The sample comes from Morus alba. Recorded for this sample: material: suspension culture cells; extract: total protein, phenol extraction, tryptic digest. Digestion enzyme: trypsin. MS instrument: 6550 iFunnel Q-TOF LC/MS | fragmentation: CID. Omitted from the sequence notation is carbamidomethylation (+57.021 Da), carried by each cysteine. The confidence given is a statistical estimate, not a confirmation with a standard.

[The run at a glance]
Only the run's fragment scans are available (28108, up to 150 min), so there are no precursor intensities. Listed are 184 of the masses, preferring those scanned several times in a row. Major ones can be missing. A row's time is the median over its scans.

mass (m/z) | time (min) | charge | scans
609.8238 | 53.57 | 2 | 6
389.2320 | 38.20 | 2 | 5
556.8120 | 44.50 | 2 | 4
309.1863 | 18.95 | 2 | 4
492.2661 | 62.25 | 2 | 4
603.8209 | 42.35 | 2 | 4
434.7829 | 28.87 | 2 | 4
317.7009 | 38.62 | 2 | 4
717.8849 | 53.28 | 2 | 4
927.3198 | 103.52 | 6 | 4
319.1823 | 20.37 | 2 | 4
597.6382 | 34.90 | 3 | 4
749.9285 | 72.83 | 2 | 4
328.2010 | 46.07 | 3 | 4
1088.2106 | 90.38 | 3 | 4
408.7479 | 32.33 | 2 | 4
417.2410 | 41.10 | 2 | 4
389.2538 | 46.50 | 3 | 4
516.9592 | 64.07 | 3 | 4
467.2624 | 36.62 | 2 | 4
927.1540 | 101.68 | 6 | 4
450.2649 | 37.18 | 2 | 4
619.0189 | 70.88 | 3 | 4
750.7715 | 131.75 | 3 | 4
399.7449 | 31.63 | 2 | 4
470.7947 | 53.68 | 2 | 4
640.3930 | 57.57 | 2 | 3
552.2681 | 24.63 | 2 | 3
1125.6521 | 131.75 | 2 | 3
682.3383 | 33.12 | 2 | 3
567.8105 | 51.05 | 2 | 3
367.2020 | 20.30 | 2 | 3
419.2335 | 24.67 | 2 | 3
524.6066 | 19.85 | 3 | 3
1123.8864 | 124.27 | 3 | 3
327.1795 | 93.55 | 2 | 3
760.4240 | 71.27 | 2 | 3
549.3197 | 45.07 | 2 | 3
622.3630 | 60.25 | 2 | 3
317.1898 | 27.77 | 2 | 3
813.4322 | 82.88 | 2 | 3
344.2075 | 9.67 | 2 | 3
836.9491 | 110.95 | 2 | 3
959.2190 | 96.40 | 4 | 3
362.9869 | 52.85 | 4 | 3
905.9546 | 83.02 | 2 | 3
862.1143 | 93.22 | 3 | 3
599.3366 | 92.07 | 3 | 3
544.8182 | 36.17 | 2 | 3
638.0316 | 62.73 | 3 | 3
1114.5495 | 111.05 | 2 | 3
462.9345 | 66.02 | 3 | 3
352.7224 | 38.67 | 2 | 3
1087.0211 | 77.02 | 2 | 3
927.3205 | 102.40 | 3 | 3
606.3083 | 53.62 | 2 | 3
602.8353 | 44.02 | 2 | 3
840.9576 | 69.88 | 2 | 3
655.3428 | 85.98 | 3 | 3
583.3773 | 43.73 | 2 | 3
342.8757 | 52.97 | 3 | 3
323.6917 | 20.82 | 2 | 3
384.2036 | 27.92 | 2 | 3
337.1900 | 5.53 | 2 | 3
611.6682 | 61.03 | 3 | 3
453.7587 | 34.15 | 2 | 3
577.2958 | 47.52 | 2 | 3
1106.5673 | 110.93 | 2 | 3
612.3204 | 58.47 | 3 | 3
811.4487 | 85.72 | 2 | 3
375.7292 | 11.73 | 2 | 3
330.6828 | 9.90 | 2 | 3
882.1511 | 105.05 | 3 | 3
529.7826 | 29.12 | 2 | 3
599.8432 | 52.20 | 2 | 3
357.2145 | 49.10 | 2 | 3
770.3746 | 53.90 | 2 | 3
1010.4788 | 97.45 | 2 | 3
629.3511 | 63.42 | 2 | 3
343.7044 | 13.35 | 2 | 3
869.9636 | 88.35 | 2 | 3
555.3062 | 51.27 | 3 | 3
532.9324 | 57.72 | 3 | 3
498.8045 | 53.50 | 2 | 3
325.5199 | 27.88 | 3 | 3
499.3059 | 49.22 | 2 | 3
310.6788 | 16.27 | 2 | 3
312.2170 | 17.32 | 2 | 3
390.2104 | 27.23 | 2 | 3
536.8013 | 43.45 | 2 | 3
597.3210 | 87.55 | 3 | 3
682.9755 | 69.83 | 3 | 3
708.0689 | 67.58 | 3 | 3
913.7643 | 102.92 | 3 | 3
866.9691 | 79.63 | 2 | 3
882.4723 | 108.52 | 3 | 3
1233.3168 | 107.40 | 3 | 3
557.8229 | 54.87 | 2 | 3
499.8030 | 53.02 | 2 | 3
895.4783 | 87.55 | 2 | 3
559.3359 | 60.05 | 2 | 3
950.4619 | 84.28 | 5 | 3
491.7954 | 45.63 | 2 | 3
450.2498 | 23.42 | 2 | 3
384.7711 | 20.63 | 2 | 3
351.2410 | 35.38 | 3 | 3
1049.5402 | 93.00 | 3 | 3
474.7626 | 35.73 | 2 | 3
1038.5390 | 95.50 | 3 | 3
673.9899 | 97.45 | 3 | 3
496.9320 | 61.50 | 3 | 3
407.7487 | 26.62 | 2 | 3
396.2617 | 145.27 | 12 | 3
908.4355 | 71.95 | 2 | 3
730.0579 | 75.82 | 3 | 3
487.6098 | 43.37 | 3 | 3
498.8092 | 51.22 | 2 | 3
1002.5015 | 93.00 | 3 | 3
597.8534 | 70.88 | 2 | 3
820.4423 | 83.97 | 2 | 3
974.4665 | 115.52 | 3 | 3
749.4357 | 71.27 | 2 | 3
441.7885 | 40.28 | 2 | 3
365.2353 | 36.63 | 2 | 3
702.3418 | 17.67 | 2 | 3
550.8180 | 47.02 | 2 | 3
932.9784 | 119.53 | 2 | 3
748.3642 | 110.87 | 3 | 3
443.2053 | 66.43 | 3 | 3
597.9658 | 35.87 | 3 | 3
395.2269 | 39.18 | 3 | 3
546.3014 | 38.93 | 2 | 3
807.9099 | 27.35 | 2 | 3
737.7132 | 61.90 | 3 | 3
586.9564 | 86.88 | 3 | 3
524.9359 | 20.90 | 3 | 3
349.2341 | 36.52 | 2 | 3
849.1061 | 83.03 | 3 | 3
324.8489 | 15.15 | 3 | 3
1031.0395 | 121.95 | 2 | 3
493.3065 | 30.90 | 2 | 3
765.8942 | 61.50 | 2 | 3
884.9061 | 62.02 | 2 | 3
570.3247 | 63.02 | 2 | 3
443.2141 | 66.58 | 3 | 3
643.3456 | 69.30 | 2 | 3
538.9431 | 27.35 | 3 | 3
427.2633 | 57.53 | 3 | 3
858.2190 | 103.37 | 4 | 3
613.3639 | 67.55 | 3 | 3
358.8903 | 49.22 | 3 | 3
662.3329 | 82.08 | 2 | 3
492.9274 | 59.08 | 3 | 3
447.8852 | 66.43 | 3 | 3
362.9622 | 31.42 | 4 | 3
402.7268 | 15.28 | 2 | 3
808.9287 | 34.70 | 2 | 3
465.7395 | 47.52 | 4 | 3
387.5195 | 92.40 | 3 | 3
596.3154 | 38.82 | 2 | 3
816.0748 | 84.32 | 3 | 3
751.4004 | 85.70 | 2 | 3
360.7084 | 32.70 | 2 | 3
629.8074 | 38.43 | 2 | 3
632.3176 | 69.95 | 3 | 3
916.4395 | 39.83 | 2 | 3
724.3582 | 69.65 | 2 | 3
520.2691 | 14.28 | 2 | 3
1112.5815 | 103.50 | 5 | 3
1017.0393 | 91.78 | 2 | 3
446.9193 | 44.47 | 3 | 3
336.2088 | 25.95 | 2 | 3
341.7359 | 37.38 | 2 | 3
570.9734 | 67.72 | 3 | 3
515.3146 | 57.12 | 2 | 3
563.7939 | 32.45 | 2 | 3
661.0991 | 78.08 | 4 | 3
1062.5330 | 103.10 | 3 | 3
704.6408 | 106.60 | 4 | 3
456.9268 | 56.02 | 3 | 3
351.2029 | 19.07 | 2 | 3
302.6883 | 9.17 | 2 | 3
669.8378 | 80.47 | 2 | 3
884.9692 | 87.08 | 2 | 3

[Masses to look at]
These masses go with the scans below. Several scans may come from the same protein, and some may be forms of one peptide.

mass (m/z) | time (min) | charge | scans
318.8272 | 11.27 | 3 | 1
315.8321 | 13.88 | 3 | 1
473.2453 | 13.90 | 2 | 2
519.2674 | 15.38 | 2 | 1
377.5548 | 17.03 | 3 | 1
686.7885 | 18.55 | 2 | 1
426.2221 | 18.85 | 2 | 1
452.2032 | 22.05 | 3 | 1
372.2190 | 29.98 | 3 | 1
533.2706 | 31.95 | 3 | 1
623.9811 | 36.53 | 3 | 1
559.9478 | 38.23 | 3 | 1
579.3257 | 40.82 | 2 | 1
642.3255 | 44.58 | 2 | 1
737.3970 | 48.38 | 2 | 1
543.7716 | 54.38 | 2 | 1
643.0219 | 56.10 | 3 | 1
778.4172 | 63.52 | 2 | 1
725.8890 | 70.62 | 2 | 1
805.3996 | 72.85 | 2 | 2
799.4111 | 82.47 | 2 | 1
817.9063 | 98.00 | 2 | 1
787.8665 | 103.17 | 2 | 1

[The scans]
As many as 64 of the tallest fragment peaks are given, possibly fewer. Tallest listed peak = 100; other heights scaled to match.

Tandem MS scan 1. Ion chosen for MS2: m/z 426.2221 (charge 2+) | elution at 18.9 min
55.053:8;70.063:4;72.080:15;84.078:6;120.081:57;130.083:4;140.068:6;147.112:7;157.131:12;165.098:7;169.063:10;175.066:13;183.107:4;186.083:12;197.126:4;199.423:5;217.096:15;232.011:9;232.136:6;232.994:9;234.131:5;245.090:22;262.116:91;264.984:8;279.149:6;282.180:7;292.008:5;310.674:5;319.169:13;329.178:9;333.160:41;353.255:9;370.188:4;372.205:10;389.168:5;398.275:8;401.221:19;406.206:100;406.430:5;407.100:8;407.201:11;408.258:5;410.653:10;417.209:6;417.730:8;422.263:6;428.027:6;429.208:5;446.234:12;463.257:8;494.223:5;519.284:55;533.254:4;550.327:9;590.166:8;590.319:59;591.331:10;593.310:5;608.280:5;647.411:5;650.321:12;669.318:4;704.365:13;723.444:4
ID: FNAISSGR, very high
Protein: RNA-binding protein Musashi-2-like protein (L484_009513, W9R476, Morus notabilis)
Peak identities:
- 232.136: y2
- 319.169: y3
- 406.206: y4
- 519.284: y5
- 590.319: y6
- 704.365: y7
- 262.116: b2
- 333.160: b3
- 446.234: b4
- 389.168: y4-NH3
- 245.090: b2-NH3
- 429.208: b4-NH3
- 417.209: p-H2O^2
- 120.081: imm(F)

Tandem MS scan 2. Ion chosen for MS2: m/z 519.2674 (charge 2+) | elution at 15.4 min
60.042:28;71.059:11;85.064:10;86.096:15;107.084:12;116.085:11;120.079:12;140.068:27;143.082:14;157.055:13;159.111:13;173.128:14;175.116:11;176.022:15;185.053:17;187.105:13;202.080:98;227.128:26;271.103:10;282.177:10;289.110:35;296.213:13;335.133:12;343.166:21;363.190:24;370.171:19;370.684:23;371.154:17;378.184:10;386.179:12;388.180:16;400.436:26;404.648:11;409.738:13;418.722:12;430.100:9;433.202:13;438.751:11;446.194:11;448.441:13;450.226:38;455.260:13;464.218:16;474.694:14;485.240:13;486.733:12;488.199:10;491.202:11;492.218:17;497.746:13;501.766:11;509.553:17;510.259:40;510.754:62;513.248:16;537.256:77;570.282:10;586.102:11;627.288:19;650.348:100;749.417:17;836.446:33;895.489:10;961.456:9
ID: SNSVLSSTSR, very high
Protein: RNA-binding protein Musashi-2-like protein (L484_009513, W9R476, Morus notabilis)
Peak identities:
- 175.116: y1
- 363.190: y3
- 450.226: y4
- 537.256: y5
- 650.348: y6
- 749.417: y7
- 836.446: y8
- 418.722: y8^2
- 202.080: b2
- 289.110: b3
- 388.180: b4
- 433.202: y4-NH3
- 185.053: b2-NH3
- 271.103: b3-H2O
- 370.171: b4-H2O
- 371.154: b4-NH3
- 570.282: b6-H2O
- 510.259: p-H2O^2
- 510.754: p-NH3^2
- 159.111: internal SV-CO
- 187.105: internal SV
- 86.096: imm(L/I)

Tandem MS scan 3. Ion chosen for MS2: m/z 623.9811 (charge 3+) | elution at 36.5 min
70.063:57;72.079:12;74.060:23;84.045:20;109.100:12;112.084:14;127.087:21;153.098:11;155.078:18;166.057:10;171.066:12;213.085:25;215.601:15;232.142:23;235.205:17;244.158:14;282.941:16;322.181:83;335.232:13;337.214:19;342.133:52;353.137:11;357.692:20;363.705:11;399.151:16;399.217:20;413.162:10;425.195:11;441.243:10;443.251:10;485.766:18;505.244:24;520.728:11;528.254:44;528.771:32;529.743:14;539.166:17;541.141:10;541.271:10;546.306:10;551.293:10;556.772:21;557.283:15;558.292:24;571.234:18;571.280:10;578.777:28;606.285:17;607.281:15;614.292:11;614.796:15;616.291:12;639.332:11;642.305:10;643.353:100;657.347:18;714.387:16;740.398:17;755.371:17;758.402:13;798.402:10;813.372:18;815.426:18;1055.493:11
ID: none found

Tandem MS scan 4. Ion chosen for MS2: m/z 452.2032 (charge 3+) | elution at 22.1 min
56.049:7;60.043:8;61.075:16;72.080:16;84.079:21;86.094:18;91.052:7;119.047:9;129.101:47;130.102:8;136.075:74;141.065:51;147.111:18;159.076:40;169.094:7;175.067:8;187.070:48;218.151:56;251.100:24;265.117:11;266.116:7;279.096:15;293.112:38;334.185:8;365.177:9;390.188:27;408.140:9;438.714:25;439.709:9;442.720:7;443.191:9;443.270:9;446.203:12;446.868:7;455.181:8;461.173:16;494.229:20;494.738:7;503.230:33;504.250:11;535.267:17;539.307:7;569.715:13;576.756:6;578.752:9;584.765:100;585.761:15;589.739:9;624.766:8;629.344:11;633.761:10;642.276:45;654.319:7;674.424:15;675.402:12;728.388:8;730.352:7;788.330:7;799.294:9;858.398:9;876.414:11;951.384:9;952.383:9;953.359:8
ID: unknown

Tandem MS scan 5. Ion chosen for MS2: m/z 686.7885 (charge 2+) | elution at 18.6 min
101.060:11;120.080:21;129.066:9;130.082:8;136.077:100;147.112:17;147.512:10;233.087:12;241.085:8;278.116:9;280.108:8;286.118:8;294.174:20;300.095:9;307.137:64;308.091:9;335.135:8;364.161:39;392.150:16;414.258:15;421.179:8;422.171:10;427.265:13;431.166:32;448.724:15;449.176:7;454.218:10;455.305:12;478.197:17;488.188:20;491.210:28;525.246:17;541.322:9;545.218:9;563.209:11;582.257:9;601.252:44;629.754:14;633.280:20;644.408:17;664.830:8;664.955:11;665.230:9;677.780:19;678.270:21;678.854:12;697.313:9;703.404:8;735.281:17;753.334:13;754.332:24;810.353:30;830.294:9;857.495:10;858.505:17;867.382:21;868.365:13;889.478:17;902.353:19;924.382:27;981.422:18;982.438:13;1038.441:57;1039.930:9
ID: GGGYGGGGGGGGGACFK, very high
Protein: Glycine-rich protein 2b (L484_024979, W9QKF3, Morus notabilis)
Peak identities:
- 147.112: y1
- 454.218: y3
- 525.246: y4
- 753.334: y8
- 810.353: y9
- 867.382: y10
- 924.382: y11
- 981.422: y12
- 491.210: y12^2
- 1038.441: y13
- 601.252: y14^2
- 335.135: b4
- 392.150: b5
- 449.176: b6
- 431.166: b6-H2O
- 488.188: b7-H2O
- 545.218: b8-H2O
- 307.137: a4
- 364.161: a5
- 421.179: a6
- 677.780: p-H2O^2
- 678.270: p-NH3^2
- 129.066: internal GA
- 120.080: imm(F)
- 136.077: imm(Y)

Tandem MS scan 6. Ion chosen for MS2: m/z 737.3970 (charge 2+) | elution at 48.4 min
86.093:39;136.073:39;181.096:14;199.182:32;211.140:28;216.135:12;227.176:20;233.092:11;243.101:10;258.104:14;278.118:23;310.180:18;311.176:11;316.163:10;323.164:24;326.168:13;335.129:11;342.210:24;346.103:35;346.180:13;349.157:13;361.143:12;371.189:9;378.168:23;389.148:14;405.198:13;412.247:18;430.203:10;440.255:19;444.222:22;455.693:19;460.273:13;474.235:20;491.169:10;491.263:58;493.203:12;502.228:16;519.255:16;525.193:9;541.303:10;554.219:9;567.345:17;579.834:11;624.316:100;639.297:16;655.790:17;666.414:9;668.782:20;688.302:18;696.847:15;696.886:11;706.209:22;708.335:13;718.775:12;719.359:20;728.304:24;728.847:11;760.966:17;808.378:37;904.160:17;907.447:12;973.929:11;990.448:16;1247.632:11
ID: LLPTAAVTANPDYK, high
Protein: Putative uridine kinase (L484_012564, W9QCL4, Morus notabilis)
Peak identities:
- 310.180: y2
- 808.378: y7
- 907.447: y8
- 1247.632: y12
- 624.316: y12^2
- 227.176: b2
- 567.345: b6
- 666.414: b7
- 199.182: a2
- 86.093: imm(L/I)
- 136.073: imm(Y)

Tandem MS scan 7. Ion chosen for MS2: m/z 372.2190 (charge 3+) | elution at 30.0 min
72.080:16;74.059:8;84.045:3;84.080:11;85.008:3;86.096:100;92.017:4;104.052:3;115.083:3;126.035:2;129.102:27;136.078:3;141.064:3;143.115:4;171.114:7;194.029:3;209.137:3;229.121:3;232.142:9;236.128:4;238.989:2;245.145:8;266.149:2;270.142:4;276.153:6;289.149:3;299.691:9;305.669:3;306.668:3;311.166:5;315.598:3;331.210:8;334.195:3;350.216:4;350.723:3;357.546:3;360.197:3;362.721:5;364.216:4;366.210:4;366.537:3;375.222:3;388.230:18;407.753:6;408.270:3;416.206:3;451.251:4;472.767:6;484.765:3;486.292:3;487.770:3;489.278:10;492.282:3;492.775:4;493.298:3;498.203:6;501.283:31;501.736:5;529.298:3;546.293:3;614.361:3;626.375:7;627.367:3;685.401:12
ID: LGMKPVTGVGR, very high
Protein: Nascent polypeptide-associated complex subunit alpha-like protein 2 (L484_002597, W9RT39, Morus notabilis)
Peak identities:
- 232.142: y2
- 331.210: y3
- 388.230: y4
- 489.278: y5
- 245.145: y5^2
- 685.401: y7
- 472.767: y9^2
- 501.283: y10^2
- 171.114: b2
- 626.375: b6
- 364.216: b7^2
- 334.195: y7-H2O^2
- 492.282: y10-H2O^2
- 492.775: y10-NH3^2
- 143.115: a2
- 366.210: p-H2O^3
- 366.537: p-NH3^3
- 72.080: imm(V)
- 74.059: imm(T)
- 86.096: imm(L/I)
- 104.052: imm(M)

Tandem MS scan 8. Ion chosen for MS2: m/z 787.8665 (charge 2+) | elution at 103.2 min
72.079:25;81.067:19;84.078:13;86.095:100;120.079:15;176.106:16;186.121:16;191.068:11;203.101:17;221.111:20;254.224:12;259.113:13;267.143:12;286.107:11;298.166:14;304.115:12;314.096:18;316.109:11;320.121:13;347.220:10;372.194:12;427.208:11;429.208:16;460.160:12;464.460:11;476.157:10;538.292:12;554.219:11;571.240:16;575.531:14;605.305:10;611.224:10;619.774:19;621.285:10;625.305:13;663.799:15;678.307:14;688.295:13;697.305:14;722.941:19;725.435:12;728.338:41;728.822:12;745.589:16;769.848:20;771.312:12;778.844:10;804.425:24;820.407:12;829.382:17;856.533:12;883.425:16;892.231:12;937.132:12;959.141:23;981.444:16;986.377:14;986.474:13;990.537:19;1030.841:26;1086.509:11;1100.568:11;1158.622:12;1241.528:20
ID: TSDGDIVSAIMELTT + a sodium ion in place of a proton (+21.982 Da) (site open), low
Protein: Nascent polypeptide-associated complex subunit alpha-like protein 2 (L484_002597, W9RT39, Morus notabilis), if the peptide is right
Peak identities:
- 221.111: y2
- 986.474: y9
- 304.115: b3
- 476.157: b5
- 1241.528: b12
- 203.101: y2-H2O
- 72.079: imm(V)
- 86.095: imm(L/I)

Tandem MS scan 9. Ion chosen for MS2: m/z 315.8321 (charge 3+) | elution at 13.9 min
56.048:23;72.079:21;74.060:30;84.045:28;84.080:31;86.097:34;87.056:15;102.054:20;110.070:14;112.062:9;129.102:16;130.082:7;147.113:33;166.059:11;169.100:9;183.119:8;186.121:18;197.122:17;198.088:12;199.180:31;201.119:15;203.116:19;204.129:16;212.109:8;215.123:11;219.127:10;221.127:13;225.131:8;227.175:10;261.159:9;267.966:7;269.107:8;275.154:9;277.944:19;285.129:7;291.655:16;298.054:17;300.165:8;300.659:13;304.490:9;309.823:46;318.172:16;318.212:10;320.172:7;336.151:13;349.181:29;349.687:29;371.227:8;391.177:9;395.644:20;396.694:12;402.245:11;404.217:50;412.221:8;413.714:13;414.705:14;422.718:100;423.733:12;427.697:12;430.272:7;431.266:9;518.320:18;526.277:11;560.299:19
ID: TFHELNGK, very high
Protein: RNA-binding protein Musashi-2-like protein (L484_009513, W9R476, Morus notabilis)
Peak identities:
- 147.113: y1
- 74.060: y1^2
- 318.172: y3
- 431.266: y4
- 560.299: y5
- 349.181: y6^2
- 422.718: y7^2
- 129.102: y1-H2O
- 186.121: y2-H2O
- 300.165: y3-H2O
- 413.714: y7-H2O^2
- 391.177: b7-H2O^2
- 221.127: a2
- 309.823: p-H2O^3
- 84.045: imm(E-H2O)
- 84.080: imm(K-NH3)
- 86.097: imm(L/I)
- 87.056: imm(N)
- 102.054: imm(E)
- 110.070: imm(H)

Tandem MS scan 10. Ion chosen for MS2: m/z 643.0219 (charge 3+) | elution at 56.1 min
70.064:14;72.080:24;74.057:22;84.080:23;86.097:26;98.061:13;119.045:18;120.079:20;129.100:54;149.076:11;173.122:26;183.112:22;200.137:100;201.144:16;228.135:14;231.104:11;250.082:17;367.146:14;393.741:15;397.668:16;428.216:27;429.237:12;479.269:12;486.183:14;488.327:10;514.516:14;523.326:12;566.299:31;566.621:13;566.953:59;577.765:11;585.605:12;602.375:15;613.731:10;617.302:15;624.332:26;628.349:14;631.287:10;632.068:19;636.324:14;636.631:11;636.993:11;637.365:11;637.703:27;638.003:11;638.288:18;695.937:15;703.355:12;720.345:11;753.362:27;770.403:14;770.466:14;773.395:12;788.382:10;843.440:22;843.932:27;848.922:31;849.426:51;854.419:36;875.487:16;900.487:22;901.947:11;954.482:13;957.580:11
ID: KIFVGGLASTVTESDFKK, high
Protein: RNA-binding protein Musashi-2-like protein (L484_009513, W9R476, Morus notabilis)
Peak identities:
- 624.332: y5
- 854.419: y7
- 843.440: y16^2
- 488.327: b4
- 602.375: b6
- 393.741: b8^2
- 479.269: b10-NH3^2
- 72.080: imm(V)
- 84.080: imm(K-NH3)
- 86.097: imm(L/I)
- 120.079: imm(F)

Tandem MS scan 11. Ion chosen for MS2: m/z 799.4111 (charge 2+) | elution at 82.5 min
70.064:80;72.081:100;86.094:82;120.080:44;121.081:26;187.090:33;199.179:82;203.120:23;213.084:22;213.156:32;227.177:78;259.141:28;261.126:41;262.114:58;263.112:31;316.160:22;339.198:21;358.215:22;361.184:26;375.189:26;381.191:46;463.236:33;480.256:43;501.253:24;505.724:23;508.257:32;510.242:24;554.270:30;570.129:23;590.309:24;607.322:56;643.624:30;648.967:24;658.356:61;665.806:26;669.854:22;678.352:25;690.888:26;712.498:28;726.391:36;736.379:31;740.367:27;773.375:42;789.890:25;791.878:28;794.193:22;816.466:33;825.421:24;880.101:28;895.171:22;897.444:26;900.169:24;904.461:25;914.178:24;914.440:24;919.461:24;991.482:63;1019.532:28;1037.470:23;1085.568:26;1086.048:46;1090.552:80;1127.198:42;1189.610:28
ID: GFGFVVFADPSVAER, high
Protein: a variant or close relative of RNA-binding protein Musashi-2-like protein (L484_009513, W9R476, Morus notabilis)
Peak identities:
- 658.356: y6
- 773.375: y7
- 991.482: y9
- 1090.552: y10
- 1189.610: y11
- 262.114: b3
- 508.257: b5
- 607.322: b6
- 825.421: b8
- 736.379: b7-H2O
- 480.256: a5
- 70.064: imm(P)
- 72.081: imm(V)
- 120.080: imm(F)

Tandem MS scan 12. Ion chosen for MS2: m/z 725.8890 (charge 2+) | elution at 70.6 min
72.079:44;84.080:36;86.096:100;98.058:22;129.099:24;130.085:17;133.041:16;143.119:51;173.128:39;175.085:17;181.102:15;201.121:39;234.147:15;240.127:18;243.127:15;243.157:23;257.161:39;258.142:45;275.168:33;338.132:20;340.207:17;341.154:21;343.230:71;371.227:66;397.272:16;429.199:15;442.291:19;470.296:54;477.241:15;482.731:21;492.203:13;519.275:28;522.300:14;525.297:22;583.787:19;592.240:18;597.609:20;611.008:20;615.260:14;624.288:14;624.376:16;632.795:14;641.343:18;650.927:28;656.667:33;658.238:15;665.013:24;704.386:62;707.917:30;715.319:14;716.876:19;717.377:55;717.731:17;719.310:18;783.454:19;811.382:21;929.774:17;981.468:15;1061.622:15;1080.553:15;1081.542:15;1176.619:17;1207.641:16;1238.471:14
ID: VTGIVK(+43.01)WFSDQK, high
Protein: Glycine-rich protein 2b (L484_024979, W9QKF3, Morus notabilis)
Peak identities:
- 275.168: y2
- 624.288: y5
- 981.468: y7
- 1080.553: y8
- 201.121: b2
- 258.142: b3
- 371.227: b4
- 470.296: b5
- 1176.619: b10
- 130.085: y1-NH3
- 482.731: y7-NH3^2
- 240.127: b3-H2O
- 624.376: b6-NH3
- 173.128: a2
- 343.230: a4
- 716.876: p-H2O^2
- 717.377: p-NH3^2
- 72.079: imm(V)
- 84.080: imm(K-NH3)
- 86.096: imm(L/I)

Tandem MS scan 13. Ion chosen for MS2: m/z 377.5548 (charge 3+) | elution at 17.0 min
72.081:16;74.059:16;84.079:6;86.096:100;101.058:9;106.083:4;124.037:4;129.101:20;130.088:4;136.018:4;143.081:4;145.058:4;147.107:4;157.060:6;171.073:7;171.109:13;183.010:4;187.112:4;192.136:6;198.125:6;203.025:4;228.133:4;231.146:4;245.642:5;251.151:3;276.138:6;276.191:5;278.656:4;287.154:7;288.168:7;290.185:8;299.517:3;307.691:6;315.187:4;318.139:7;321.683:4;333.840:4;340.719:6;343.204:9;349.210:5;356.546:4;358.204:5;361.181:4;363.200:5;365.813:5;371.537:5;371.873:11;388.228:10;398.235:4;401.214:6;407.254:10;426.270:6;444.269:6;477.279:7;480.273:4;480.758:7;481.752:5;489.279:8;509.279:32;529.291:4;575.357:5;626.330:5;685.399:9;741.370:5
Relative to scan 7, the neutral mass is about 16.01 Da heavier. The peaks in common include scan 7's y4, y5 and y7. Moved by the same mass, divided by the ion's charge: scan 7's y10^2 to 509.279.
ID: LGM(+15.99)KPVTGVGR, moderate
Protein: Nascent polypeptide-associated complex subunit alpha-like protein 2 (L484_002597, W9RT39, Morus notabilis), if the peptide is right
Peak identities:
- 388.228: y4
- 489.279: y5
- 685.399: y7
- 343.204: y7^2
- 407.254: y8^2
- 509.279: y10^2
- 321.683: b6^2
- 477.279: y10-CH4SO^2
- 363.200: b7-H2O^2
- 371.873: p-NH3^3
- 276.138: internal M(+15.99)K
- 426.270: internal KPVT
- 72.081: imm(V)
- 86.096: imm(L/I)

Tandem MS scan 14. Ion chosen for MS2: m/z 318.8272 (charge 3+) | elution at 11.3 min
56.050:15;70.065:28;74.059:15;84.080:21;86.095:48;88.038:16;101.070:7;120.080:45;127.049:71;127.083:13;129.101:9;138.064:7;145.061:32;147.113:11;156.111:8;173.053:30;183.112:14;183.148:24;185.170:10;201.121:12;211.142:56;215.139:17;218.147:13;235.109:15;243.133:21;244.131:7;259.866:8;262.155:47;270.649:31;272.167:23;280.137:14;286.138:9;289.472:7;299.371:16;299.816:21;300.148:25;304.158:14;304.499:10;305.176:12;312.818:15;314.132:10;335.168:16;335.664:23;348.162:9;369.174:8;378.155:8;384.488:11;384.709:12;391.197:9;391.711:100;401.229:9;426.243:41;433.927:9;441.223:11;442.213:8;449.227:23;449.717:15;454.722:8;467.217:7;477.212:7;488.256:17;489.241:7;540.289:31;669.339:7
ID: no peptide assigned

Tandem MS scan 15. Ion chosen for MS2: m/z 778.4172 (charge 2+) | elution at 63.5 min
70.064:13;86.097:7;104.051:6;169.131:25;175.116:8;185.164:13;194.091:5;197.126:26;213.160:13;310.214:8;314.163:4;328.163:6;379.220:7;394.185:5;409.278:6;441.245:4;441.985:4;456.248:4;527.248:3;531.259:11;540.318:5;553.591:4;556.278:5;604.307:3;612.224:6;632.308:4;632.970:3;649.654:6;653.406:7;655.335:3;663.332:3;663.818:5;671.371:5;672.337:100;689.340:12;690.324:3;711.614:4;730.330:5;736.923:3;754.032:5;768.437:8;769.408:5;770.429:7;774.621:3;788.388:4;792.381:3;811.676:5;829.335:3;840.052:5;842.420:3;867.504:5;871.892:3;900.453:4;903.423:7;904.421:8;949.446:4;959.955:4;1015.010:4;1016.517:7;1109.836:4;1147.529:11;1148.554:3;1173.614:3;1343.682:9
ID: VLPVMLDVGTNNQR, very high
Protein: Malic enzyme (L484_006551, W9SLQ6, Morus notabilis)
Peak identities:
- 175.116: y1
- 531.259: y4
- 632.308: y5
- 689.340: y6
- 788.388: y7
- 903.423: y8
- 1016.517: y9
- 1343.682: y12
- 672.337: y12^2
- 213.160: b2
- 310.214: b3
- 409.278: b4
- 540.318: b5
- 653.406: b6
- 768.437: b7
- 867.504: b8
- 663.332: y12-H2O^2
- 663.818: y12-NH3^2
- 185.164: a2
- 769.408: p-H2O^2
- 197.126: internal PV
- 556.278: internal PVMLD
- 70.064: imm(P)
- 86.097: imm(L/I)
- 104.051: imm(M)
- 904.421: y8 13C

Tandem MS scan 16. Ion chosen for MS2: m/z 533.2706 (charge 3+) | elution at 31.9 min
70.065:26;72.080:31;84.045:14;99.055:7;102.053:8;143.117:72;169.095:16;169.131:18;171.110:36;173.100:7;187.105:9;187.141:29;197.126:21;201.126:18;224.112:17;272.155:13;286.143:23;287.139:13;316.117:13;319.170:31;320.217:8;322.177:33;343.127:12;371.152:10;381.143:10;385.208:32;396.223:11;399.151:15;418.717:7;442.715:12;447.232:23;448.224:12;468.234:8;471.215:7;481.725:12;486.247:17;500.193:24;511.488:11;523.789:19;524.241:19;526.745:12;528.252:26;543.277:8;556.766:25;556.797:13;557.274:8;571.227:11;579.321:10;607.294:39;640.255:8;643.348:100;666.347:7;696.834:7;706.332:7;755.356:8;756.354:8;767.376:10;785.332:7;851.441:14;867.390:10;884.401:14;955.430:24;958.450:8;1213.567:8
ID: AVDVTGPDEAPVQGSR, high
Protein: Glycine-rich protein 2b (L484_024979, W9QKF3, Morus notabilis)
Peak identities:
- 319.170: y3
- 447.232: y4
- 643.348: y6
- 322.177: y6^2
- 958.450: y9
- 528.252: y10^2
- 556.766: y11^2
- 1213.567: y12
- 607.294: y12^2
- 171.110: b2
- 286.143: b3
- 385.208: b4
- 486.247: b5
- 543.277: b6
- 755.356: b8
- 884.401: b9
- 955.430: b10
- 471.215: y9-NH3^2
- 468.234: b5-H2O
- 143.117: a2
- 169.095: internal AP
- 169.131: internal PV-CO
- 197.126: internal PV
- 371.152: internal TGPD
- 396.223: internal APVQ
- 399.151: internal GPDE
- 70.065: imm(P)
- 72.080: imm(V)
- 84.045: imm(E-H2O)
- 102.053: imm(E)

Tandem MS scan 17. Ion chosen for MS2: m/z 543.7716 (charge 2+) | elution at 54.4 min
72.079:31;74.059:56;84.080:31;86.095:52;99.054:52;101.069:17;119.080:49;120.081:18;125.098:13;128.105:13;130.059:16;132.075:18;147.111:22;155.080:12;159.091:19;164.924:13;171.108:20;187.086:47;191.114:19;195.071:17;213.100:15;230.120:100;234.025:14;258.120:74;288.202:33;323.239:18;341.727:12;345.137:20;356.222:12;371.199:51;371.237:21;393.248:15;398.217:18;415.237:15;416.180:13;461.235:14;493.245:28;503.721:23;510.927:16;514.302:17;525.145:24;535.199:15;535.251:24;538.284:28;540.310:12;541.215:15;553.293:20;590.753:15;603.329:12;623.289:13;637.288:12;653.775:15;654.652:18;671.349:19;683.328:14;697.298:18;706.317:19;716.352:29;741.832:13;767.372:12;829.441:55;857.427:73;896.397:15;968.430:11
ID: TQDAMFFVK, very high
Protein: Vacuolar protein sorting-associated protein 4 (L484_022368, W9QRN7, Morus notabilis)
Peak identities:
- 147.111: y1
- 393.248: y3
- 540.310: y4
- 671.349: y5
- 857.427: y7
- 493.245: y8^2
- 345.137: b3
- 416.180: b4
- 968.430: y8-NH3
- 74.059: a1
- 535.251: p-NH3^2
- 72.079: imm(V)
- 84.080: imm(K-NH3)
- 101.069: imm(Q)
- 120.081: imm(F)

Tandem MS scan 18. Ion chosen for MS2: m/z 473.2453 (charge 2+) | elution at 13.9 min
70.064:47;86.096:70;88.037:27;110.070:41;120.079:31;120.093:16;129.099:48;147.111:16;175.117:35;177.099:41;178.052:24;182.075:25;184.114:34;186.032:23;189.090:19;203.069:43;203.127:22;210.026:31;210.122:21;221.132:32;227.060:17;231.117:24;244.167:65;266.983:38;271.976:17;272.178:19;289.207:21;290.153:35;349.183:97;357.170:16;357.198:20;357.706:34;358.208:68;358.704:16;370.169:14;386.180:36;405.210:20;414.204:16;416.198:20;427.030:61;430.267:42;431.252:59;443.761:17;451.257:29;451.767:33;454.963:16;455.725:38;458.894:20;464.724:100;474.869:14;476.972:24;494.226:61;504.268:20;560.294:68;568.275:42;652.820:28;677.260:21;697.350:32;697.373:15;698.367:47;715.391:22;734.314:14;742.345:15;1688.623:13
Same neutral mass as scan 9, at another charge and at about the same time. The peaks in common include that scan's y1, y5 and y6^2.
ID: TFHELNGK, high
Protein: RNA-binding protein Musashi-2-like protein (L484_009513, W9R476, Morus notabilis)
Peak identities:
- 147.111: y1
- 431.252: y4
- 560.294: y5
- 697.350: y6
- 349.183: y6^2
- 386.180: b3
- 742.345: b6
- 414.204: y7-NH3^2
- 221.132: a2
- 464.724: p-NH3^2
- 86.096: imm(L/I)
- 110.070: imm(H)
- 120.079: imm(F)

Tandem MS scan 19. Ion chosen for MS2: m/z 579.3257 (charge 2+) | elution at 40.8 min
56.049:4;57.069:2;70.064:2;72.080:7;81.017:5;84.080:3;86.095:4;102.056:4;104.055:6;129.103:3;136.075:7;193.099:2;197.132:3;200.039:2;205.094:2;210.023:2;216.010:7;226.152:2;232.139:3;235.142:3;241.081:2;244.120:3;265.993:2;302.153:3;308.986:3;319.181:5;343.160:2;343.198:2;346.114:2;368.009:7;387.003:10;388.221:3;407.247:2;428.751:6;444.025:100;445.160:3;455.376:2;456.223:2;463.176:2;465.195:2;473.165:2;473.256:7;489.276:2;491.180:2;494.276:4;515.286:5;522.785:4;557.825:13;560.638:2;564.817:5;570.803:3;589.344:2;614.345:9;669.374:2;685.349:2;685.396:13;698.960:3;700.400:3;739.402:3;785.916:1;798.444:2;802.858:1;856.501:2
Compared with scan 7, the neutral mass is about 43.00 Da heavier. Shared peaks include scan 7's y2, y5 and y7. Shifted by that mass, divided by the ion's charge: scan 7's b6 to 669.374, y9^2 to 494.276, y10^2 to 522.785.
ID: LGMK(+43.01)PVTGVGR, high
Protein: Nascent polypeptide-associated complex subunit alpha-like protein 2 (L484_002597, W9RT39, Morus notabilis)
Peak identities:
- 232.139: y2
- 489.276: y5
- 685.396: y7
- 343.198: y7^2
- 856.501: y8
- 428.751: y8^2
- 494.276: y9^2
- 522.785: y10^2
- 302.153: b3
- 473.256: b4
- 669.374: b6
- 456.223: b4-NH3
- 570.803: p-NH3^2
- 70.064: imm(P)
- 72.080: imm(V)
- 86.095: imm(L/I)
- 104.055: imm(M)

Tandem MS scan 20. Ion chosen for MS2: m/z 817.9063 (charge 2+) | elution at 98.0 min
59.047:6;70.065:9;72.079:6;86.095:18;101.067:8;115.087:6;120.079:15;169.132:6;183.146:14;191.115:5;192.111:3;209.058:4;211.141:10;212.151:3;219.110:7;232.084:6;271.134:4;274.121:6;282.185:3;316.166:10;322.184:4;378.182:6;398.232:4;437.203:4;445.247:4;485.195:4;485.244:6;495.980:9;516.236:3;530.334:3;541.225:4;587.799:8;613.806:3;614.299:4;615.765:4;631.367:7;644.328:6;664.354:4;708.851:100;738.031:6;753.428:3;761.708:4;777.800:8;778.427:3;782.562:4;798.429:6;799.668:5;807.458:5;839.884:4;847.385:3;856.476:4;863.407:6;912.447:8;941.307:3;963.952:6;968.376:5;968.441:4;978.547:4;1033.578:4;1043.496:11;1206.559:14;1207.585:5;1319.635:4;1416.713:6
ID: AFPLYMNALEYFR, very high
Protein: Vacuolar protein sorting-associated protein 4 (L484_022368, W9QRN7, Morus notabilis)
Peak identities:
- 322.184: y2
- 485.244: y3
- 614.299: y4
- 798.429: y6
- 912.447: y7
- 1043.496: y8
- 1206.559: y9
- 1319.635: y10
- 1416.713: y11
- 708.851: y11^2
- 219.110: b2
- 316.166: b3
- 191.115: a2
- 70.065: imm(P)
- 86.095: imm(L/I)
- 120.079: imm(F)

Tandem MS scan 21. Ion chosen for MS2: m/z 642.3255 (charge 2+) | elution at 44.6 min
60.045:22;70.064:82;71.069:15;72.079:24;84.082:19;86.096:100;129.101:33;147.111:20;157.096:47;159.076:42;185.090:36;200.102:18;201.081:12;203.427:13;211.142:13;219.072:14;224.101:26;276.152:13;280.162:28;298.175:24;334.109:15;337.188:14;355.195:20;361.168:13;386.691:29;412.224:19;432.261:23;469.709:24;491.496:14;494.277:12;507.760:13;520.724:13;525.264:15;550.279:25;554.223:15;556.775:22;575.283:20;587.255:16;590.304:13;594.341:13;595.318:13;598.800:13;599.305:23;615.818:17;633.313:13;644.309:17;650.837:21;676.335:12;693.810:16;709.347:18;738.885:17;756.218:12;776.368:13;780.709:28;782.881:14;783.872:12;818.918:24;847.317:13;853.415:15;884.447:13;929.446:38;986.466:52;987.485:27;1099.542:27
ID: SPLGGYNYGLSR, very high
Protein: a variant or close relative of RNA-binding protein Musashi-2-like protein (L484_009513, W9R476, Morus notabilis)
Peak identities:
- 432.261: y4
- 595.318: y5
- 929.446: y8
- 986.466: y9
- 1099.542: y10
- 550.279: y10^2
- 598.800: y11^2
- 185.090: b2
- 298.175: b3
- 355.195: b4
- 412.224: b5
- 575.283: b6
- 590.304: y11-NH3^2
- 280.162: b3-H2O
- 337.188: b4-H2O
- 60.045: a1
- 157.096: a2
- 633.313: p-H2O^2
- 211.142: internal PL
- 70.064: imm(P)
- 86.096: imm(L/I)
- 71.069: imm(P) 13C

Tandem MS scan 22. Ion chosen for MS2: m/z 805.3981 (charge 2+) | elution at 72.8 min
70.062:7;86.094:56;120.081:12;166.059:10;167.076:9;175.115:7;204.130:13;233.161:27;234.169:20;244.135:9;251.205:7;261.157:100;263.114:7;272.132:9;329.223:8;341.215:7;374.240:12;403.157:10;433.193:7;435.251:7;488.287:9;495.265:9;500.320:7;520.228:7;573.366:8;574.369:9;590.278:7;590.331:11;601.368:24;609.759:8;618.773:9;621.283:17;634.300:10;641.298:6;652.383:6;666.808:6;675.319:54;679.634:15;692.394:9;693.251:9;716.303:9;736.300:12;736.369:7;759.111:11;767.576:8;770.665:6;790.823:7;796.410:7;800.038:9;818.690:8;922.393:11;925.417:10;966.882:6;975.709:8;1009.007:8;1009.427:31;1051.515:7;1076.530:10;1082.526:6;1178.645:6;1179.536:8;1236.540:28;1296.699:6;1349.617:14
ID: LFIGGISWDTTEDR, high
Peak identities:
- 520.228: y4
- 621.283: y5
- 736.300: y6
- 922.393: y7
- 1009.427: y8
- 1179.536: y10
- 590.278: y10^2
- 1236.540: y11
- 618.773: y11^2
- 1349.617: y12
- 675.319: y12^2
- 261.157: b2
- 374.240: b3
- 488.287: b5
- 601.368: b6
- 272.132: y2-H2O
- 666.808: y12-NH3^2
- 233.161: a2
- 341.215: internal IGGI
- 403.157: internal WDT
- 86.094: imm(L/I)
- 120.081: imm(F)

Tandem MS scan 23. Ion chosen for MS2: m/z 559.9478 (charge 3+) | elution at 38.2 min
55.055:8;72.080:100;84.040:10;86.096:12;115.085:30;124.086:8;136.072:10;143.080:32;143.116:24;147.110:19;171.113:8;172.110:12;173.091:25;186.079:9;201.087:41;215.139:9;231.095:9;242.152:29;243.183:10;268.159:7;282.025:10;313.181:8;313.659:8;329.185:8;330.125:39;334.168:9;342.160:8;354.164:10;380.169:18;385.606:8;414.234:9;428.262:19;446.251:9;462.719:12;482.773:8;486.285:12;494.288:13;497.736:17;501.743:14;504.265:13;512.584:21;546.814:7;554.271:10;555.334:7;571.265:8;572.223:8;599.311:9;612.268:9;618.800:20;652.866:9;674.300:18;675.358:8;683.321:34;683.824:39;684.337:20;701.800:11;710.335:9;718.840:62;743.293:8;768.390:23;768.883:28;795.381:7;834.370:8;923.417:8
ID: AAVAEELAEGHGDVGPR, very high
Protein: Malic enzyme (L484_006551, W9SLQ6, Morus notabilis)
Peak identities:
- 428.262: y4
- 923.417: y9
- 497.736: y10^2
- 554.271: y11^2
- 618.800: y12^2
- 683.321: y13^2
- 718.840: y14^2
- 768.390: y15^2
- 512.584: y15^3
- 143.080: b2
- 242.152: b3
- 313.181: b4
- 571.265: b6
- 710.335: y14-NH3^2
- 795.381: y16-NH3^2
- 115.085: a2
- 143.116: internal AV-CO
- 171.113: internal AV
- 173.091: internal AE-CO
- 201.087: internal AE
- 72.080: imm(V)
- 86.096: imm(L/I)
- 683.824: y13^2 13C

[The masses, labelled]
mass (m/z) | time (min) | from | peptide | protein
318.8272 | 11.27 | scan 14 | not assigned | -
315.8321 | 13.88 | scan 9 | TFHELNGK | RNA-binding protein Musashi-2-like protein (W9R476)
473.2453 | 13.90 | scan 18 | TFHELNGK | RNA-binding protein Musashi-2-like protein (W9R476)
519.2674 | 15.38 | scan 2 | SNSVLSSTSR | RNA-binding protein Musashi-2-like protein (W9R476)
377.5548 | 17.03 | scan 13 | LGM(+15.99)KPVTGVGR (uncertain) | Nascent polypeptide-associated complex subunit alpha-like protein 2 (W9RT39), if the peptide is right
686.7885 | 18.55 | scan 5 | GGGYGGGGGGGGGACFK | Glycine-rich protein 2b (W9QKF3)
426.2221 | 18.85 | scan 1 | FNAISSGR | RNA-binding protein Musashi-2-like protein (W9R476)
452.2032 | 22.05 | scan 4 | not assigned | -
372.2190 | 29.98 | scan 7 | LGMKPVTGVGR | Nascent polypeptide-associated complex subunit alpha-like protein 2 (W9RT39)
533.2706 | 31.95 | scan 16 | AVDVTGPDEAPVQGSR | Glycine-rich protein 2b (W9QKF3)
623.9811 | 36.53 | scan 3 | not assigned | -
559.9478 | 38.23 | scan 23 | AAVAEELAEGHGDVGPR | Malic enzyme (W9SLQ6)
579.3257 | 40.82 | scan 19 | LGMK(+43.01)PVTGVGR | Nascent polypeptide-associated complex subunit alpha-like protein 2 (W9RT39)
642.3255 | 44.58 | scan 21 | SPLGGYNYGLSR | a variant or close relative of RNA-binding protein Musashi-2-like protein (W9R476)
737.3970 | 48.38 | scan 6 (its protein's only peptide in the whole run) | LLPTAAVTANPDYK | Putative uridine kinase (W9QCL4) (rests on one peptide)
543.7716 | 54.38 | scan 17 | TQDAMFFVK | Vacuolar protein sorting-associated protein 4 (W9QRN7)
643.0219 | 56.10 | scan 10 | KIFVGGLASTVTESDFKK | RNA-binding protein Musashi-2-like protein (W9R476)
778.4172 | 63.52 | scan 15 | VLPVMLDVGTNNQR | Malic enzyme (W9SLQ6)
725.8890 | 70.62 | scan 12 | VTGIVK(+43.01)WFSDQK | Glycine-rich protein 2b (W9QKF3)
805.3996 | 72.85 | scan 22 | LFIGGISWDTTEDR | -
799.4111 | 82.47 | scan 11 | GFGFVVFADPSVAER | a variant or close relative of RNA-binding protein Musashi-2-like protein (W9R476)
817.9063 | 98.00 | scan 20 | AFPLYMNALEYFR | Vacuolar protein sorting-associated protein 4 (W9QRN7)
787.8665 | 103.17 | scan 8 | TSDGDIVSAIMELTT + a sodium ion in place of a proton (+21.982 Da) (site open) (only a guess) | Nascent polypeptide-associated complex subunit alpha-like protein 2 (W9RT39), if the peptide is right

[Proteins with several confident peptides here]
- Scans 1, 2, 9, 10, 11, 18 and 21: 6 peptides of RNA-binding protein Musashi-2-like protein (L484_009513, W9R476, Morus notabilis) or of its close relatives.
- Scans 5, 12 and 16: 3 peptides of Glycine-rich protein 2b (L484_024979, W9QKF3, Morus notabilis). These scans cover residues 5-16, 65-80 and 124-140 of its 195 residues.
- Scans 15 and 23: 2 peptides of Malic enzyme (L484_006551, W9SLQ6, Morus notabilis). These scans cover residues 215-228 and 533-549 of its 689 residues.
- Scans 17 and 20: 2 peptides of Vacuolar protein sorting-associated protein 4 (L484_022368, W9QRN7, Morus notabilis). These scans cover residues 28-40 and 353-361 of its 434 residues.